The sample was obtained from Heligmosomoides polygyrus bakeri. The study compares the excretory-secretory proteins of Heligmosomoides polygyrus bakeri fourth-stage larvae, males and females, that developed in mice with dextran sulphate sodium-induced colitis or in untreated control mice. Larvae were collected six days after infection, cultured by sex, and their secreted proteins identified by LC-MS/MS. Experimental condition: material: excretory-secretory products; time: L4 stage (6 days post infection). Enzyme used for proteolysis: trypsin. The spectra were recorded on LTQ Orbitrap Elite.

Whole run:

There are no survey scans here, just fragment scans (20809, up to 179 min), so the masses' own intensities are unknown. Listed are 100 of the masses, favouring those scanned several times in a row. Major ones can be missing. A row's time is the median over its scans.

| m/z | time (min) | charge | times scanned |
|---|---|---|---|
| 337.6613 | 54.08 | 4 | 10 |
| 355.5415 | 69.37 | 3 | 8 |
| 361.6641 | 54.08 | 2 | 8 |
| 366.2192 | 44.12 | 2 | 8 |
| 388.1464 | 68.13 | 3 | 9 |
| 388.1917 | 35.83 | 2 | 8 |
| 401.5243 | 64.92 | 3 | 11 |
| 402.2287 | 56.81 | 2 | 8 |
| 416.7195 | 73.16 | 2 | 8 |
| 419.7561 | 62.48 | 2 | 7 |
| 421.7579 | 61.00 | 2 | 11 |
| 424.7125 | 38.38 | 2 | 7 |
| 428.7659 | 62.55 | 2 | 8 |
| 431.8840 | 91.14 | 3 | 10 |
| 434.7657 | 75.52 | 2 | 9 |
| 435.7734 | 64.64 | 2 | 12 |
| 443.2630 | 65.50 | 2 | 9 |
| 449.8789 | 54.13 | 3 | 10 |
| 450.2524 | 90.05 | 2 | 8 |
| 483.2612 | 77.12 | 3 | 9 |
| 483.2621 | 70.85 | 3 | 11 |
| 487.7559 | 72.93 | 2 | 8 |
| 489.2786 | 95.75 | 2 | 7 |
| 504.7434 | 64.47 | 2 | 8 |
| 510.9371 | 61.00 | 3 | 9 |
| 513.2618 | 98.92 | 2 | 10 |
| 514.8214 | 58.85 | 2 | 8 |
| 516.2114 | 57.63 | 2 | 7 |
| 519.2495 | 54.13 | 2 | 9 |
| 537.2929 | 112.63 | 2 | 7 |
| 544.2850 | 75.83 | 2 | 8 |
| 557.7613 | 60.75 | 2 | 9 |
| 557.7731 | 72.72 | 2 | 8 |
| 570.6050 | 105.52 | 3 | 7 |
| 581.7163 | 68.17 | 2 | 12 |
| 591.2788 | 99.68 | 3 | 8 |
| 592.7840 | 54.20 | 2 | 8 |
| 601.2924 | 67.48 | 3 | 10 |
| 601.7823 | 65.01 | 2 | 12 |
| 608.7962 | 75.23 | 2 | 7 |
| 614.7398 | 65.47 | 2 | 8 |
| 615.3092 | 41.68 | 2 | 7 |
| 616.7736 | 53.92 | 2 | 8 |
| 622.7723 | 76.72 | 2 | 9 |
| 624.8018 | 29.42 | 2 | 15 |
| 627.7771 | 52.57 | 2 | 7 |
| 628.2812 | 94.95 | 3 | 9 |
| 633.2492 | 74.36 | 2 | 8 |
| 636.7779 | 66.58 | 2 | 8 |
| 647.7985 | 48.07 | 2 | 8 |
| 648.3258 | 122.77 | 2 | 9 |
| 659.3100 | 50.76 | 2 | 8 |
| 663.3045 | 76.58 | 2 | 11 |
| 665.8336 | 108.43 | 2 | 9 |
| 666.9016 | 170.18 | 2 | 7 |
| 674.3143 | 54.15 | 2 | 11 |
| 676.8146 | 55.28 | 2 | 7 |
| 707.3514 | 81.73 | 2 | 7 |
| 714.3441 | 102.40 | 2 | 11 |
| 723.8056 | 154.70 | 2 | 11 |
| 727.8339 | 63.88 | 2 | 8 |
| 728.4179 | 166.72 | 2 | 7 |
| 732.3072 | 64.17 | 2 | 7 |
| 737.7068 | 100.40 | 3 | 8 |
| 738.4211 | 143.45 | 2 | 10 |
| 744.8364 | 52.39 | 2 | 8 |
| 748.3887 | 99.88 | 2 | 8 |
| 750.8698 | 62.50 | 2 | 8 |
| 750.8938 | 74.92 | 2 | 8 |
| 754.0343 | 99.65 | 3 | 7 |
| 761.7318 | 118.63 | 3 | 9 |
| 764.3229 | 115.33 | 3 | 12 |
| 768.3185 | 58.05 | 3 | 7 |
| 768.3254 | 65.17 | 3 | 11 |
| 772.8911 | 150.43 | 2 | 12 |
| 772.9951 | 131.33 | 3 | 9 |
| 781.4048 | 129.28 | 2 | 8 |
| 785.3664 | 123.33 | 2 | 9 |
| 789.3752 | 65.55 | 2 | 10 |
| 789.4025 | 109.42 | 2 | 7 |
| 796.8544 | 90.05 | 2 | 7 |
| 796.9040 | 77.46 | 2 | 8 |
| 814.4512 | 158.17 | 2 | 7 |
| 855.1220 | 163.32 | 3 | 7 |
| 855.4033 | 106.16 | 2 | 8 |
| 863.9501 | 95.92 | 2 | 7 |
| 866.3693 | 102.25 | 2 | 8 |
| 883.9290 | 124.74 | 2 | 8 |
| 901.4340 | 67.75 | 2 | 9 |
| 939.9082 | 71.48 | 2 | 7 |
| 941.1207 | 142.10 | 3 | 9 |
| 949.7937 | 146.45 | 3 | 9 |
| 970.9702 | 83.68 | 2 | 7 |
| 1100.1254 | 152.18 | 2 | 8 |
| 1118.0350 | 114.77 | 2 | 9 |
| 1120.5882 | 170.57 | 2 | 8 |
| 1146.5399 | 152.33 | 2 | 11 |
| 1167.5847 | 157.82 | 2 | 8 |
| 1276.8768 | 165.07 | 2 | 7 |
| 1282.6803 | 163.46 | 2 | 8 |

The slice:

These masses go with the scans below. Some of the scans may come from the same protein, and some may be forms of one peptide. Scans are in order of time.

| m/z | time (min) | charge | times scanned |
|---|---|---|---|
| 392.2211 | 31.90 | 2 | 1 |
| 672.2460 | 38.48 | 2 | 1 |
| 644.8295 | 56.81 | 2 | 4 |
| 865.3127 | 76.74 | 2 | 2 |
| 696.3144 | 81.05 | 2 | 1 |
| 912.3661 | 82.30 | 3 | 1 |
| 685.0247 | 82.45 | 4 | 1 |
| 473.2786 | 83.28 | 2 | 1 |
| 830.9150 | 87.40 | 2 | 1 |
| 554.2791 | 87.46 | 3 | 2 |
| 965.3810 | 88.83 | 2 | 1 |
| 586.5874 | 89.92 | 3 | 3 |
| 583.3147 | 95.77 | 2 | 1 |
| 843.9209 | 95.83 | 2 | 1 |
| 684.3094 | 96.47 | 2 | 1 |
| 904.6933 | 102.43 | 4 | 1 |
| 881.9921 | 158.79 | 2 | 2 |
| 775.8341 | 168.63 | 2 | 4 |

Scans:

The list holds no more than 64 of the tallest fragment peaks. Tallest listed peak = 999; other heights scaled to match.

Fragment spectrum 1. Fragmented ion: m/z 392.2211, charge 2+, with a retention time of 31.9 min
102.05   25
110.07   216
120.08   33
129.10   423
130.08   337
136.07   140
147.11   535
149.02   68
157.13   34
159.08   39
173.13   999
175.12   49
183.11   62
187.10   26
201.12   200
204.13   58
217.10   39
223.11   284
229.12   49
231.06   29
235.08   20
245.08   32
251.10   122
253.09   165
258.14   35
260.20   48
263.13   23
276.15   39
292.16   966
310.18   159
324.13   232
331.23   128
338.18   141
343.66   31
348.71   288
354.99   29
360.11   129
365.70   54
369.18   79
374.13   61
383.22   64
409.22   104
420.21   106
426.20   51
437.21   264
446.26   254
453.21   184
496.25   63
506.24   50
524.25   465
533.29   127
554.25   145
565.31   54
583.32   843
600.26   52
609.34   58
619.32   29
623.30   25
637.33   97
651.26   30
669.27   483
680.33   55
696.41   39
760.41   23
Proposed peptide: SLHDAIK
Reliability: very strong, 99%
Lower-ranked matches: nothing close
From: VWFA domain-containing protein (A0A183FQQ6)
Assignments:
147.11  y1+
260.20  y2+
331.23  y3+
446.26  y4+
583.32  y5+
292.16  y5++
348.71  y6++
201.12  b2+
338.18  b3+
453.21  b4+
524.25  b5+
637.33  b6+
565.31  y5-H2O+
183.11  b2-H2O+
506.24  b5-H2O+
619.32  b6-H2O+
173.13  a2+
496.25  a5+
609.34  a6+
383.22  precursor-H2O++
253.09  int. HD
324.13  int. HDA
437.21  int. LHDA
110.07  imm(H)

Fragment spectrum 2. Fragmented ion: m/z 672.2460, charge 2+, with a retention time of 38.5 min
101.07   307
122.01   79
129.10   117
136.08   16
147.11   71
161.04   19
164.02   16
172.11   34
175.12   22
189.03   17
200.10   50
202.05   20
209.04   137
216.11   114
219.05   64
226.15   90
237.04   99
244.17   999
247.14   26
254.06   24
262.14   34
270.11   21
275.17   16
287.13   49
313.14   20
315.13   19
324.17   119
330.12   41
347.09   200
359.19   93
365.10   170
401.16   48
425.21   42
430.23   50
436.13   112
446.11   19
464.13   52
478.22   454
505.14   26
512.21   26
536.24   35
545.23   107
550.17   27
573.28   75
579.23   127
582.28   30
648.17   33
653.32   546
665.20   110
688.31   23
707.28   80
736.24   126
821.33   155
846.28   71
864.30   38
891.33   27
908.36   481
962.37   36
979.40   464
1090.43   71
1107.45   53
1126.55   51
Proposed peptide: C(+45.99)SQASNQC(+45.99)ADPK
Reliability: very strong, 99%
Lower-ranked matches: nothing close
From: VWFA domain-containing protein (A0A183FQQ6)
Assignments:
147.11  y1+
244.17  y2+
359.19  y3+
430.23  y4+
579.23  y5+
707.28  y6+
821.33  y7+
908.36  y8+
979.40  y9+
1107.45  y10+
237.04  b2+
365.10  b3+
436.13  b4+
891.33  y8-NH3+
962.37  y9-NH3+
1090.43  y10-NH3+
545.23  y10-H2O++
347.09  b3-H2O+
122.01  a1+
209.04  a2+
172.11  int. QA-CO
200.10  int. QA
287.13  int. SQA
464.13  int. QC(+45.99)AD
101.07  imm(Q)

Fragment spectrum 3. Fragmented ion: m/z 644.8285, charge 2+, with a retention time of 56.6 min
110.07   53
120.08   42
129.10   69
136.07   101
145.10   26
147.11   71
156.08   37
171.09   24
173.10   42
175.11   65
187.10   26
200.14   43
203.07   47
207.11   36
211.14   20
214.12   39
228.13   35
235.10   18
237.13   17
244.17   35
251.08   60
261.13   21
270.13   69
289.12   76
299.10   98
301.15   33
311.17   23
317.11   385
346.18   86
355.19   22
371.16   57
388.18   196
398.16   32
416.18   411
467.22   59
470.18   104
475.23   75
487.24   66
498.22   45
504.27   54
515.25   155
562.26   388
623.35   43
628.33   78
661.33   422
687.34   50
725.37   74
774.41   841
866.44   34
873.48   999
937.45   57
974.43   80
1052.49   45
Proposed peptide: DSNVVLVSEGNR
Reliability: very strong, 99%
Lower-ranked matches: nothing close
From: Metalloendopeptidase (HPBE_LOCUS16642, A0A183G4Z8)
Assignments:
346.18  y3+
475.23  y4+
562.26  y5+
661.33  y6+
774.41  y7+
873.48  y8+
203.07  b2+
317.11  b3+
416.18  b4+
515.25  b5+
628.33  b6+
299.10  b3-H2O+
398.16  b4-H2O+
498.22  b5-NH3+
388.18  a4+
214.12  int. NV

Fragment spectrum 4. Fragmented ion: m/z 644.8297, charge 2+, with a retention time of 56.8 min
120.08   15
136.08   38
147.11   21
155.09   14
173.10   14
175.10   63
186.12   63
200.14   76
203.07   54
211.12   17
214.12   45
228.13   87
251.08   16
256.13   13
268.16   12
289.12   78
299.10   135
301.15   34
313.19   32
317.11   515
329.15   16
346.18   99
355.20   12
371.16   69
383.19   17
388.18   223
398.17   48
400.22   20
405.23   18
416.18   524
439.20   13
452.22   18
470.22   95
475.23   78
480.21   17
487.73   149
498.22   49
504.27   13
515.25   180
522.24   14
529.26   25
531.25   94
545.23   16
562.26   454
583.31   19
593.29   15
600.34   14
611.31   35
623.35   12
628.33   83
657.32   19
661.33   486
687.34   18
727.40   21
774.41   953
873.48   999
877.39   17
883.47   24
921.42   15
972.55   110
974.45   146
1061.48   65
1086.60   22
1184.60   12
The same precursor as scan 3 and at about the same time. Shared peaks include that scan's b5+, b6+, y3+, y4+, y5+, y6+, y7+ and y8+.
Proposed peptide: DSNVVLVSEGNR
Reliability: very strong, 99%
Lower-ranked matches: nothing close
From: Metalloendopeptidase (HPBE_LOCUS16642, A0A183G4Z8)
Assignments:
346.18  y3+
475.23  y4+
562.26  y5+
661.33  y6+
774.41  y7+
873.48  y8+
972.55  y9+
1086.60  y10+
203.07  b2+
317.11  b3+
416.18  b4+
515.25  b5+
628.33  b6+
727.40  b7+
545.23  y5-NH3+
299.10  b3-H2O+
398.17  b4-H2O+
498.22  b5-NH3+
611.31  b6-NH3+
388.18  a4+
600.34  a6+
186.12  int. NV-CO
214.12  int. NV
301.15  int. SNV
313.19  int. NVV
400.22  int. SNVV

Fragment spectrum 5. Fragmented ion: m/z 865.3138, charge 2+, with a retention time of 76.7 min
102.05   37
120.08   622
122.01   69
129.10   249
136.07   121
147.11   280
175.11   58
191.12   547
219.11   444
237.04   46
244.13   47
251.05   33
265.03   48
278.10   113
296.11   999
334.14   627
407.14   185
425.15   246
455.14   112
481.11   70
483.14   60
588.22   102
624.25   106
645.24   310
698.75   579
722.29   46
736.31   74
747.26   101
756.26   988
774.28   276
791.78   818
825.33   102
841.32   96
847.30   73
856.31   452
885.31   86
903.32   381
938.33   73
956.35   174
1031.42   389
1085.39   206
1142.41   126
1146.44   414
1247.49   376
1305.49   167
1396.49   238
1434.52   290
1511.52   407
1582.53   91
Proposed peptide: FADC(+45.99)TDKEEGYEC(+45.99)K
Reliability: very strong, 99%
Lower-ranked matches: nothing close
From: VWFA domain-containing protein (A0A183FQQ6)
Assignments:
147.11  y1+
296.11  y2+
425.15  y3+
588.22  y4+
645.24  y5+
774.28  y6+
903.32  y7+
1031.42  y8+
1146.44  y9+
1247.49  y10+
624.25  y10++
1396.49  y11+
698.75  y11++
1511.52  y12+
756.26  y12++
791.78  y13++
219.11  b2+
334.14  b3+
483.14  b4+
956.35  b8+
1085.39  b9+
1142.41  b10+
1305.49  b11+
1434.52  b12+
129.10  y1-H2O+
278.10  y2-H2O+
407.14  y3-H2O+
885.31  y7-H2O+
747.26  y12-H2O++
938.33  b8-H2O+
191.12  a2+
455.14  a4+
856.31  precursor-H2O++
237.04  int. DC(+45.99)-CO
244.13  int. DK
251.05  int. C(+45.99)T
265.03  int. DC(+45.99)
481.11  int. DC(+45.99)TD
102.05  imm(E)
120.08  imm(F)
136.07  imm(Y)

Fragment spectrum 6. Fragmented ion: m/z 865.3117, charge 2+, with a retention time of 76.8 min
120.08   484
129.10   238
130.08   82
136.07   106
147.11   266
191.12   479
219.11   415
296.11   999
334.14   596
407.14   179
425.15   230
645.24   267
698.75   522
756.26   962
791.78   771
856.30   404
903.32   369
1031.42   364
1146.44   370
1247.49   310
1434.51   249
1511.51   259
Same precursor as scan 5 and at about the same time. Shared peaks include scan 5's y7+, y8+, y9+, y10+, y11++, y12+, y12++ and y13++.
Proposed peptide: FADC(+45.99)TDKEEGYEC(+45.99)K
Reliability: very strong, 99%
Lower-ranked matches: nothing close
From: VWFA domain-containing protein (A0A183FQQ6)
Assignments:
147.11  y1+
296.11  y2+
425.15  y3+
645.24  y5+
903.32  y7+
1031.42  y8+
1146.44  y9+
1247.49  y10+
698.75  y11++
1511.51  y12+
756.26  y12++
791.78  y13++
219.11  b2+
334.14  b3+
1434.51  b12+
129.10  y1-H2O+
407.14  y3-H2O+
191.12  a2+
856.30  precursor-H2O++
120.08  imm(F)
136.07  imm(Y)

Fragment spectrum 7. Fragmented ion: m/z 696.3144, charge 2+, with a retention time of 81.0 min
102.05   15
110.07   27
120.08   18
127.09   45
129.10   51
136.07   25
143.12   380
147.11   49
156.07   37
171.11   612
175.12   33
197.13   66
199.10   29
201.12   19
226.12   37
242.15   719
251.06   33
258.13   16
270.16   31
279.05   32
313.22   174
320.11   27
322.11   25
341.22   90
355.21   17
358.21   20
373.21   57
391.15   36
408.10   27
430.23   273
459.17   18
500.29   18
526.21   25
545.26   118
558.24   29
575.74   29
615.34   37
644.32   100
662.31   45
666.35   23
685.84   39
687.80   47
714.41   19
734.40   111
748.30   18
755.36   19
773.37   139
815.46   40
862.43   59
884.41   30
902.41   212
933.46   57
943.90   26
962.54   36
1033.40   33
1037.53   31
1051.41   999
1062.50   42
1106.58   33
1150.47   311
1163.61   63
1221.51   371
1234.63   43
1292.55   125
Proposed peptide: VAAVC(+45.99)EEVDGPEK
Reliability: very strong, 99%
Lower-ranked matches: nothing close
From: VWFA domain-containing protein (A0A183FQQ6)
Assignments:
147.11  y1+
373.21  y3+
430.23  y4+
545.26  y5+
644.32  y6+
773.37  y7+
902.41  y8+
1051.41  y9+
1150.47  y10+
575.74  y10++
1221.51  y11+
1292.55  y12+
171.11  b2+
242.15  b3+
341.22  b4+
748.30  b7+
755.36  y7-H2O+
884.41  y8-H2O+
1033.40  y9-H2O+
143.12  a2+
313.22  a4+
687.80  precursor-NH3++
279.05  int. C(+45.99)E
320.11  int. AVC(+45.99)
391.15  int. AAVC(+45.99)
102.05  imm(E)

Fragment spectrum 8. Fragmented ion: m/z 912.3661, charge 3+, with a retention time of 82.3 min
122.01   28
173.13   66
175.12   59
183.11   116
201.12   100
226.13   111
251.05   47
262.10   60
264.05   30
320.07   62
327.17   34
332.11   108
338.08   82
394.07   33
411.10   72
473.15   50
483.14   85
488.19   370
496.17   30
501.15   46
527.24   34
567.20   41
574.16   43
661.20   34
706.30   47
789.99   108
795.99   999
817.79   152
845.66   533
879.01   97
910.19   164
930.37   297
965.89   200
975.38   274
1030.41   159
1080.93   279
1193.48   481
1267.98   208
Proposed peptide: VTC(+45.99)PQTEAPKPSGGPC(+45.99)DPSSHAGC(+45.99)DR
Reliability: strong, 90%
Lower-ranked matches: nothing close
From: VWFA domain-containing protein (A0A183FQQ6)
Assignments:
175.12  y1+
496.17  y4+
567.20  y5+
975.38  y9+
488.19  y9++
817.79  y16++
930.37  y18++
965.89  y19++
1030.41  y20++
1080.93  y21++
1193.48  y23++
795.99  y23+++
1267.98  y24++
845.66  y24+++
201.12  b2+
183.11  b2-H2O+
332.11  b3-H2O+
173.13  a2+
251.05  int. TC(+45.99)
327.17  int. PQT
527.24  int. PQTEA

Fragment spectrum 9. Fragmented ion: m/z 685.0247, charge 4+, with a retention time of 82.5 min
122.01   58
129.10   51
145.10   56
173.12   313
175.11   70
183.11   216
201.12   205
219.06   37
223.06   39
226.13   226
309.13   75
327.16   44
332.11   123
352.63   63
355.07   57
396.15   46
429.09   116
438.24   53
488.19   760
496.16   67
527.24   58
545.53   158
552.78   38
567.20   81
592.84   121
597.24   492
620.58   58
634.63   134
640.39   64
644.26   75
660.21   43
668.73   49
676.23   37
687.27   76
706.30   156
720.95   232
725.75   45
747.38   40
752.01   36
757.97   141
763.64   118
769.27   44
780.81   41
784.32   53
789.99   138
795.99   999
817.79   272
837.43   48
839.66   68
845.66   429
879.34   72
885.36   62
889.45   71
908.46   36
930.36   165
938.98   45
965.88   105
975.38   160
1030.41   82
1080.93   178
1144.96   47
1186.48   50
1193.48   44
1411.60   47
Proposed peptide: VTC(+45.99)PQTEAPKPSGGPC(+45.99)DPSSHAGC(+45.99)DR isolated at M+2
Reliability: very strong, 98%
Lower-ranked matches: nothing close
From: VWFA domain-containing protein (A0A183FQQ6)
Assignments:
496.16  y4+
567.20  y5+
352.63  y6++
396.15  y7++
975.38  y9+
488.19  y9++
668.73  y12++
725.75  y14++
769.27  y15++
817.79  y16++
545.53  y16+++
930.36  y18++
620.58  y18+++
965.88  y19++
644.26  y19+++
1030.41  y20++
687.27  y20+++
1080.93  y21++
720.95  y21+++
1144.96  y22++
763.64  y22+++
1193.48  y23++
795.99  y23+++
597.24  y23++++
845.66  y24+++
879.34  y25+++
201.12  b2+
660.21  y12-NH3++
183.11  b2-H2O+
332.11  b3-H2O+
527.24  int. PQTEA

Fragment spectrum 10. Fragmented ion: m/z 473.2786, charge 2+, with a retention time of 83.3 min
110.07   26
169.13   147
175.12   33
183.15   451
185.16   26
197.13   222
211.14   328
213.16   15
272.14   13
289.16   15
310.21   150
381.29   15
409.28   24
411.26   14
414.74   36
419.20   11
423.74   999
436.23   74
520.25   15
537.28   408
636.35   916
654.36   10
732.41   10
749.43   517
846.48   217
Proposed peptide: VPIVTFNR
Reliability: very strong, 99%
Lower-ranked matches: nothing close
From: Metalloendopeptidase (HPBE_LOCUS16642, A0A183G4Z8)
Assignments:
175.12  y1+
289.16  y2+
436.23  y3+
537.28  y4+
636.35  y5+
749.43  y6+
846.48  y7+
423.74  y7++
197.13  b2+
310.21  b3+
409.28  b4+
272.14  y2-NH3+
419.20  y3-NH3+
520.25  y4-NH3+
732.41  y6-NH3+
414.74  y7-H2O++
169.13  a2+
381.29  a4+
183.15  int. PI-CO
211.14  int. PI
411.26  int. PIVT

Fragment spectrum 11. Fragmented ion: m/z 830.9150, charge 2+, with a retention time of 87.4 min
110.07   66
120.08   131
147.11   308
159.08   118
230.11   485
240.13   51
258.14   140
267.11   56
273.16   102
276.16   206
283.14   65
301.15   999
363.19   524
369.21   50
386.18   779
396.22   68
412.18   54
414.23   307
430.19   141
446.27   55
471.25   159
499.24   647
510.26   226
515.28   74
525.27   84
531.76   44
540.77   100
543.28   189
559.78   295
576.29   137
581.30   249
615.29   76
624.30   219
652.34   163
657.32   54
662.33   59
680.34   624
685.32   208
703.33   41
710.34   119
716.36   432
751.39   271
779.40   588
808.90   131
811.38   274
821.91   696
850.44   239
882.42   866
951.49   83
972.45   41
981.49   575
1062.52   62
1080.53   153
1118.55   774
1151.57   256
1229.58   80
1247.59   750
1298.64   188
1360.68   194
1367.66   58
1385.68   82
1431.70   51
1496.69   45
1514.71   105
Proposed peptide: TGAAIEHVATEAFSEK
Reliability: very strong, 99%
Lower-ranked matches: nothing close
From: VWFA domain-containing protein (A0A183FQQ6)
Assignments:
147.11  y1+
276.16  y2+
363.19  y3+
510.26  y4+
581.30  y5+
710.34  y6+
811.38  y7+
882.42  y8+
981.49  y9+
1118.55  y10+
559.78  y10++
1247.59  y11+
624.30  y11++
1360.68  y12+
1431.70  y13+
716.36  y13++
159.08  b2+
230.11  b3+
301.15  b4+
414.23  b5+
543.28  b6+
680.34  b7+
779.40  b8+
850.44  b9+
951.49  b10+
1080.53  b11+
540.77  b11++
1151.57  b12+
576.29  b12++
1298.64  b13+
1385.68  b14+
1514.71  b15+
258.14  y2-H2O+
1229.58  y11-H2O+
615.29  y11-H2O++
283.14  b4-H2O+
396.22  b5-H2O+
525.27  b6-H2O+
662.33  b7-H2O+
1062.52  b11-H2O+
531.76  b11-H2O++
1367.66  b14-H2O+
273.16  a4+
515.28  a6+
652.34  a7+
821.91  precursor-H2O++
267.11  int. EH
110.07  imm(H)
120.08  imm(F)

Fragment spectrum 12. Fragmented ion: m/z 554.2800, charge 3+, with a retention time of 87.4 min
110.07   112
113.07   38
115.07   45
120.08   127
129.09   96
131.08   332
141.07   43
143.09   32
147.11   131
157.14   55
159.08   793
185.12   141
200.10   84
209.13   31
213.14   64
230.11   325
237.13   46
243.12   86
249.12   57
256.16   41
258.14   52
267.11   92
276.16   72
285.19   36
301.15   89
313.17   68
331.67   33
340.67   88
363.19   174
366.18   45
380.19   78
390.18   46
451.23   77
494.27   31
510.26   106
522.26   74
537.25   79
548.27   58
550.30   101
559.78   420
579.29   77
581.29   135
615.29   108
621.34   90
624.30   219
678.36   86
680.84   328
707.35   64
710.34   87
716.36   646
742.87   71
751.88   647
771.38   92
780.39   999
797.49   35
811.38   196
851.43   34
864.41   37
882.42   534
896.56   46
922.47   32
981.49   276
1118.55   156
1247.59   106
The same neutral mass as scan 11, in a different charge state and at about the same time. The peaks in common include scan 11's y7+, y8+, y9+, y10+, y10++, y11+, y11++ and y13++.
Proposed peptide: TGAAIEHVATEAFSEK
Reliability: very strong, 99%
Lower-ranked matches: nothing close
From: VWFA domain-containing protein (A0A183FQQ6)
Assignments:
276.16  y2+
363.19  y3+
510.26  y4+
581.29  y5+
710.34  y6+
811.38  y7+
882.42  y8+
981.49  y9+
1118.55  y10+
559.78  y10++
1247.59  y11+
624.30  y11++
680.84  y12++
716.36  y13++
751.88  y14++
780.39  y15++
159.08  b2+
230.11  b3+
301.15  b4+
340.67  b7++
258.14  y2-H2O+
864.41  y8-H2O+
615.29  y11-H2O++
707.35  y13-H2O++
742.87  y14-H2O++
771.38  y15-H2O++
141.07  b2-H2O+
331.67  b7-H2O++
131.08  a2+
548.27  precursor-H2O+++
200.10  int. GAA
237.13  int. HV
267.11  int. EH
366.18  int. EHV
380.19  int. IEH
451.23  int. AIEH
110.07  imm(H)
120.08  imm(F)

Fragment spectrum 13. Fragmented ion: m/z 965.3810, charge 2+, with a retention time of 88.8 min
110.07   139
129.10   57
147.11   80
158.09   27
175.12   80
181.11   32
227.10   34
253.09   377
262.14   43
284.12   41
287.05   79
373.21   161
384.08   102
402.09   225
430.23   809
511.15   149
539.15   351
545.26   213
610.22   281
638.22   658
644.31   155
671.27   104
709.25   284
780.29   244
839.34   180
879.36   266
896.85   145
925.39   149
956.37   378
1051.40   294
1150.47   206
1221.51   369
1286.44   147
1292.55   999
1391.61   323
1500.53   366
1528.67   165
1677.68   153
Relative to scan 7, the neutral mass is about 538.13 Da heavier. Recurring here: scan 7's y1+, y3+, y4+, y5+, y9+, y10+, y11+ and y12+. Moved by the same mass: scan 7's b2+ to 709.25 (b6+ here), b3+ to 780.29 (b7+ here), b4+ to 879.36 (b8+ here), b7+ to 1286.44 (b11+ here).
Proposed peptide: HDC(+45.99)HVAAVC(+45.99)EEVDGPEK
Reliability: very strong, 99%
Lower-ranked matches: nothing close
From: VWFA domain-containing protein (A0A183FQQ6)
Assignments:
147.11  y1+
373.21  y3+
430.23  y4+
545.26  y5+
1051.40  y9+
1150.47  y10+
1221.51  y11+
1292.55  y12+
1391.61  y13+
1528.67  y14+
1677.68  y15+
839.34  y15++
896.85  y16++
253.09  b2+
402.09  b3+
539.15  b4+
638.22  b5+
709.25  b6+
780.29  b7+
879.36  b8+
1286.44  b11+
1500.53  b13+
129.10  y1-H2O+
384.08  b3-H2O+
511.15  a4+
610.22  a5+
956.37  precursor-H2O++
227.10  int. PE
284.12  int. GPE
110.07  imm(H)

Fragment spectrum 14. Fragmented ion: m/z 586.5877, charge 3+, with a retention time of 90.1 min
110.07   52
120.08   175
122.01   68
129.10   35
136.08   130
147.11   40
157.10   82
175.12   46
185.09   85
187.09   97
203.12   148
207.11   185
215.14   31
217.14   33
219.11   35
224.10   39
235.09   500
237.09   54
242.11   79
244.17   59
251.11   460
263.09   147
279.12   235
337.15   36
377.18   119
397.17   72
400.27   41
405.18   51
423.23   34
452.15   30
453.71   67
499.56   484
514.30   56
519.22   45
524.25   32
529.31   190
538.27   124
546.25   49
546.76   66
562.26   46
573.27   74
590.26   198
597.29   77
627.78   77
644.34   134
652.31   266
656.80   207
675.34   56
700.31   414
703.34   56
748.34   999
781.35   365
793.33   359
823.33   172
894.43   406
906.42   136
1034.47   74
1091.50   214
Proposed peptide: IC(+45.99)PSGYGGALC(+45.99)DERPK
Reliability: very strong, 99%
Lower-ranked matches: nothing close
From: Metalloendopeptidase (HPBE_LOCUS16642, A0A183G4Z8)
Assignments:
147.11  y1+
244.17  y2+
400.27  y3+
529.31  y4+
644.34  y5+
793.33  y6+
397.17  y6++
906.42  y7+
453.71  y7++
1034.47  y9+
1091.50  y10+
546.25  y10++
627.78  y11++
748.34  y14++
263.09  b2+
129.10  y1-H2O+
235.09  a2+
405.18  int. PSGY
519.22  int. PSGYGG
136.08  imm(Y)
546.76  y10++ isotope

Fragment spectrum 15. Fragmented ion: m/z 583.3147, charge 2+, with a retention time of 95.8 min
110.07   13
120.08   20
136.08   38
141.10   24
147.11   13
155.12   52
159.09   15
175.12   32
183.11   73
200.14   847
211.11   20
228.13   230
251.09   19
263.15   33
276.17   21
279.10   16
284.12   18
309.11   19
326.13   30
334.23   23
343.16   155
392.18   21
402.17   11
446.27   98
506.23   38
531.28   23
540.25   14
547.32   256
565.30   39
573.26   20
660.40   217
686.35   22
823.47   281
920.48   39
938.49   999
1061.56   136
Proposed peptide: NIDYLTGLTR
Reliability: very strong, 99%
Lower-ranked matches: nothing close
From: VWFA domain-containing protein (A0A183FQQ6)
Assignments:
175.12  y1+
276.17  y2+
446.27  y4+
547.32  y5+
660.40  y6+
823.47  y7+
938.49  y8+
228.13  b2+
343.16  b3+
506.23  b4+
920.48  y8-H2O+
326.13  b3-NH3+
200.14  a2+
279.10  int. DY
392.18  int. IDY
136.08  imm(Y)

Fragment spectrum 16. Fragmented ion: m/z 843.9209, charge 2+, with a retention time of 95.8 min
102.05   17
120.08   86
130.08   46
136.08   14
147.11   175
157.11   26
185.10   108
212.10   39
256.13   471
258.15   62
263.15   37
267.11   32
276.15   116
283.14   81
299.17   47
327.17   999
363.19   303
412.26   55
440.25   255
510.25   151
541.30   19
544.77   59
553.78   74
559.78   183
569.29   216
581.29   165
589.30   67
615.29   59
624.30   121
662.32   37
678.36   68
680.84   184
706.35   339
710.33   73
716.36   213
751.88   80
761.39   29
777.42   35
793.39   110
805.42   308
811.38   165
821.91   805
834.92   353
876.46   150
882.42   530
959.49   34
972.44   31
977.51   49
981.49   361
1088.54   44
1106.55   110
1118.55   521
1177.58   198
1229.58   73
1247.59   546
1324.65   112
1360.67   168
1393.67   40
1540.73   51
Proposed peptide: (+26.02)-TGAAIEHVATEAFSEK
Reliability: very weak, 35%
Lower-ranked matches: nothing close
From: VWFA domain-containing protein (A0A183FQQ6), if the peptide is right
Assignments:
147.11  y1+
276.15  y2+
363.19  y3+
510.25  y4+
581.29  y5+
710.33  y6+
811.38  y7+
882.42  y8+
981.49  y9+
1118.55  y10+
559.78  y10++
1247.59  y11+
624.30  y11++
1360.67  y12+
680.84  y12++
716.36  y13++
751.88  y14++
256.13  b3+
327.17  b4+
440.25  b5+
569.29  b6+
706.35  b7+
805.42  b8+
876.46  b9+
977.51  b10+
1106.55  b11+
553.78  b11++
1177.58  b12+
589.30  b12++
1324.65  b13+
1540.73  b15+
130.08  y1-NH3+
258.15  y2-H2O+
1229.58  y11-H2O+
615.29  y11-H2O++
959.49  b10-H2O+
1088.54  b11-H2O+
544.77  b11-H2O++
1393.67  b14-H2O+
299.17  a4+
412.26  a5+
541.30  a6+
678.36  a7+
777.42  a8+
834.92  precursor-H2O++
267.11  int. EH
102.05  imm(E)
120.08  imm(F)

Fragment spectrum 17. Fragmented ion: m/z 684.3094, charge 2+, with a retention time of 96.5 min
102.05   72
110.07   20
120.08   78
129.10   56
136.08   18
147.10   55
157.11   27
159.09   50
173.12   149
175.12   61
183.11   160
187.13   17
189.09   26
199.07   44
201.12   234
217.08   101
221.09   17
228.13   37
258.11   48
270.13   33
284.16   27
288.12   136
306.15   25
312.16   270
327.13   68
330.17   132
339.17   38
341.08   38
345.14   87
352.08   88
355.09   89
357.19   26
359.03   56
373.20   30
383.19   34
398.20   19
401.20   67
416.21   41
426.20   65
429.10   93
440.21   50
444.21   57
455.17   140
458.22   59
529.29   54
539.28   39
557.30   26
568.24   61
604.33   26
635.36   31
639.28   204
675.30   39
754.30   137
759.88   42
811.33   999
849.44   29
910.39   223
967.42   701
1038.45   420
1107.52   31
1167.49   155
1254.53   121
Proposed peptide: LSEAGVGDAIC(+45.99)MR
Reliability: very strong, 99%
Lower-ranked matches: nothing close
From: VWFA domain-containing protein (A0A183FQQ6)
Assignments:
175.12  y1+
568.24  y4+
639.28  y5+
754.30  y6+
811.33  y7+
910.39  y8+
967.42  y9+
1038.45  y10+
1167.49  y11+
1254.53  y12+
330.17  b3+
401.20  b4+
458.22  b5+
557.30  b6+
312.16  b3-H2O+
383.19  b4-H2O+
440.21  b5-H2O+
539.28  b6-H2O+
529.29  a6+
675.30  precursor-H2O++
189.09  int. SE-CO
199.07  int. SE-H2O
217.08  int. SE
228.13  int. AGV
288.12  int. SEA
345.14  int. SEAG
102.05  imm(E)

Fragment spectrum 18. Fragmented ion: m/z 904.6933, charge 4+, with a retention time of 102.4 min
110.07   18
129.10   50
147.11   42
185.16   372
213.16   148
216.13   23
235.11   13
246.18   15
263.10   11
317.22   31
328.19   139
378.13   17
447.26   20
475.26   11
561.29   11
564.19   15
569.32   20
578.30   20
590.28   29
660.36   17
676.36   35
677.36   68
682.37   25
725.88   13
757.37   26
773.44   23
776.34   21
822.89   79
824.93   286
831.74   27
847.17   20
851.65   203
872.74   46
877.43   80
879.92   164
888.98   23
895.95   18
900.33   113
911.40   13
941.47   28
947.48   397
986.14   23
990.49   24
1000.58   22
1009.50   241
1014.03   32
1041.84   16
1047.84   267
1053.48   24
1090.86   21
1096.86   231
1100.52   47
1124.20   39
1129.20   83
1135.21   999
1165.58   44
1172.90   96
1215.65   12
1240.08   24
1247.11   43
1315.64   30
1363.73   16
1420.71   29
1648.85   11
Proposed peptide: VIDFDGEPLHYSTDYSKPTSPEHVQIVEDAVK
Reliability: very strong, 99%
Lower-ranked matches: nothing close
From: VWFA domain-containing protein (A0A183FQQ6)
Assignments:
147.11  y1+
246.18  y2+
317.22  y3+
561.29  y5+
660.36  y6+
773.44  y7+
1000.58  y9+
569.32  y10++
1363.73  y12+
682.37  y12++
725.88  y13++
1648.85  y15+
824.93  y15++
888.98  y16++
1014.03  y18++
676.36  y18+++
1165.58  y21++
1247.11  y22++
831.74  y22+++
1315.64  y23++
877.43  y23+++
1420.71  y25++
947.48  y25+++
990.49  y26+++
1009.50  y27+++
1047.84  y28+++
1096.86  y29+++
1135.21  y30+++
1172.90  y31+++
879.92  y31++++
213.16  b2+
328.19  b3+
475.26  b4+
590.28  b5+
776.34  b7+
1240.08  b22++
872.74  b23+++
986.14  b26+++
1100.52  b29+++
1124.20  b30+++
129.10  y1-H2O+
911.40  b16-H2O++
185.16  a2+
447.26  a4+
216.13  int. SK
235.11  int. DF-CO
263.10  int. DF
378.13  int. DFD
110.07  imm(H)

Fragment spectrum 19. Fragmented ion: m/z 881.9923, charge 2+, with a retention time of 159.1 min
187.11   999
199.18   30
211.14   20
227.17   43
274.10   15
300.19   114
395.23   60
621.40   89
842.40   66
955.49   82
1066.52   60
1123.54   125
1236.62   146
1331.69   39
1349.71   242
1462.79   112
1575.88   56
Proposed peptide: VSLLLKTLKC(+45.99)ASHFR isolated at M+1
Reliability: moderate, 70%
Lower-ranked matches: nothing close
From: RNase H domain-containing protein (A0A183G7B3), if the peptide is right
Assignments:
1236.62  y10+
1349.71  y11+
1462.79  y12+
1575.88  y13+
187.11  b2+
300.19  b3+
1331.69  y11-H2O+
199.18  int. LL-CO
227.17  int. LL

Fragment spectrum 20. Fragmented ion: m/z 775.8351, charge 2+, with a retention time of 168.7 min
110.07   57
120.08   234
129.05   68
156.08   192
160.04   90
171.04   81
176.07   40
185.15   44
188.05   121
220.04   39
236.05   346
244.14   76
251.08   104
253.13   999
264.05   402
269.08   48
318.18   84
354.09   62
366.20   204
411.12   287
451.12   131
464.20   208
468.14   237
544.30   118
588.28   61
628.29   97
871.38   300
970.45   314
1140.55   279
Proposed peptide: NC(+45.99)FGLVNEC(+45.99)LLPH
Reliability: very strong, 99%
Lower-ranked matches: nothing close
From: VWFA domain-containing protein (A0A183FQQ6)
Assignments:
156.08  y1+
253.13  y2+
628.29  y5+
871.38  y7+
970.45  y8+
1140.55  y10+
264.05  b2+
411.12  b3+
468.14  b4+
236.05  a2+
318.18  int. FGL
354.09  int. C(+45.99)FG
110.07  imm(H)
120.08  imm(F)

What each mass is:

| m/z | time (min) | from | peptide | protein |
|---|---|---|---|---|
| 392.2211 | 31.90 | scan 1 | SLHDAIK | VWFA domain-containing protein (A0A183FQQ6) |
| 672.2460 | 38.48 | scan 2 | C(+45.99)SQASNQC(+45.99)ADPK | VWFA domain-containing protein (A0A183FQQ6) |
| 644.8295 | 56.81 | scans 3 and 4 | DSNVVLVSEGNR | Metalloendopeptidase (A0A183G4Z8) |
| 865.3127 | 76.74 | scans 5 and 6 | FADC(+45.99)TDKEEGYEC(+45.99)K | VWFA domain-containing protein (A0A183FQQ6) |
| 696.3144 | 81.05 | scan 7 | VAAVC(+45.99)EEVDGPEK | VWFA domain-containing protein (A0A183FQQ6) |
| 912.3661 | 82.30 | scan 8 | VTC(+45.99)PQTEAPKPSGGPC(+45.99)DPSSHAGC(+45.99)DR | VWFA domain-containing protein (A0A183FQQ6) |
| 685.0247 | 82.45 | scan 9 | VTC(+45.99)PQTEAPKPSGGPC(+45.99)DPSSHAGC(+45.99)DR isolated at M+2 | VWFA domain-containing protein (A0A183FQQ6) |
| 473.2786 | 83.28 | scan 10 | VPIVTFNR | Metalloendopeptidase (A0A183G4Z8) |
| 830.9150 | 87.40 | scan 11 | TGAAIEHVATEAFSEK | VWFA domain-containing protein (A0A183FQQ6) |
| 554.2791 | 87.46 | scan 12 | TGAAIEHVATEAFSEK | VWFA domain-containing protein (A0A183FQQ6) |
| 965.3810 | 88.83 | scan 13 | HDC(+45.99)HVAAVC(+45.99)EEVDGPEK | VWFA domain-containing protein (A0A183FQQ6) |
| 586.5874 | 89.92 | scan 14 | IC(+45.99)PSGYGGALC(+45.99)DERPK | Metalloendopeptidase (A0A183G4Z8) |
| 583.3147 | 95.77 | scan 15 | NIDYLTGLTR | VWFA domain-containing protein (A0A183FQQ6) |
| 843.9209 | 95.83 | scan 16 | (+26.02)-TGAAIEHVATEAFSEK (only a guess) | VWFA domain-containing protein (A0A183FQQ6), if the peptide is right |
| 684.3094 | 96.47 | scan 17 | LSEAGVGDAIC(+45.99)MR | VWFA domain-containing protein (A0A183FQQ6) |
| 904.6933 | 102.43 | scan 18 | VIDFDGEPLHYSTDYSKPTSPEHVQIVEDAVK | VWFA domain-containing protein (A0A183FQQ6) |
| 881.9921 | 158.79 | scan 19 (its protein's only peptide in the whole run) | VSLLLKTLKC(+45.99)ASHFR isolated at M+1 (uncertain) | RNase H domain-containing protein (A0A183G7B3), if the peptide is right (rests on one peptide) |
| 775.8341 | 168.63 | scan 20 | NC(+45.99)FGLVNEC(+45.99)LLPH | VWFA domain-containing protein (A0A183FQQ6) |

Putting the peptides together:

- Scans 1, 2, 5, 6, 7, 8, 9, 11, 12, 13, 15, 17, 18 and 20: 11 peptides of VWFA domain-containing protein (A0A183FQQ6). These scans cover residues 91-102, 217-249, 333-358, 793-809, 879-891, 898-911, 1041-1072 and 1533-1545 of its 1786 residues. Scan 16 may belong here too.
- Scans 3, 4, 10 and 14: 3 peptides of Metalloendopeptidase (HPBE_LOCUS16642, A0A183G4Z8). These scans cover residues 777-792 and 841-860 of its 874 residues.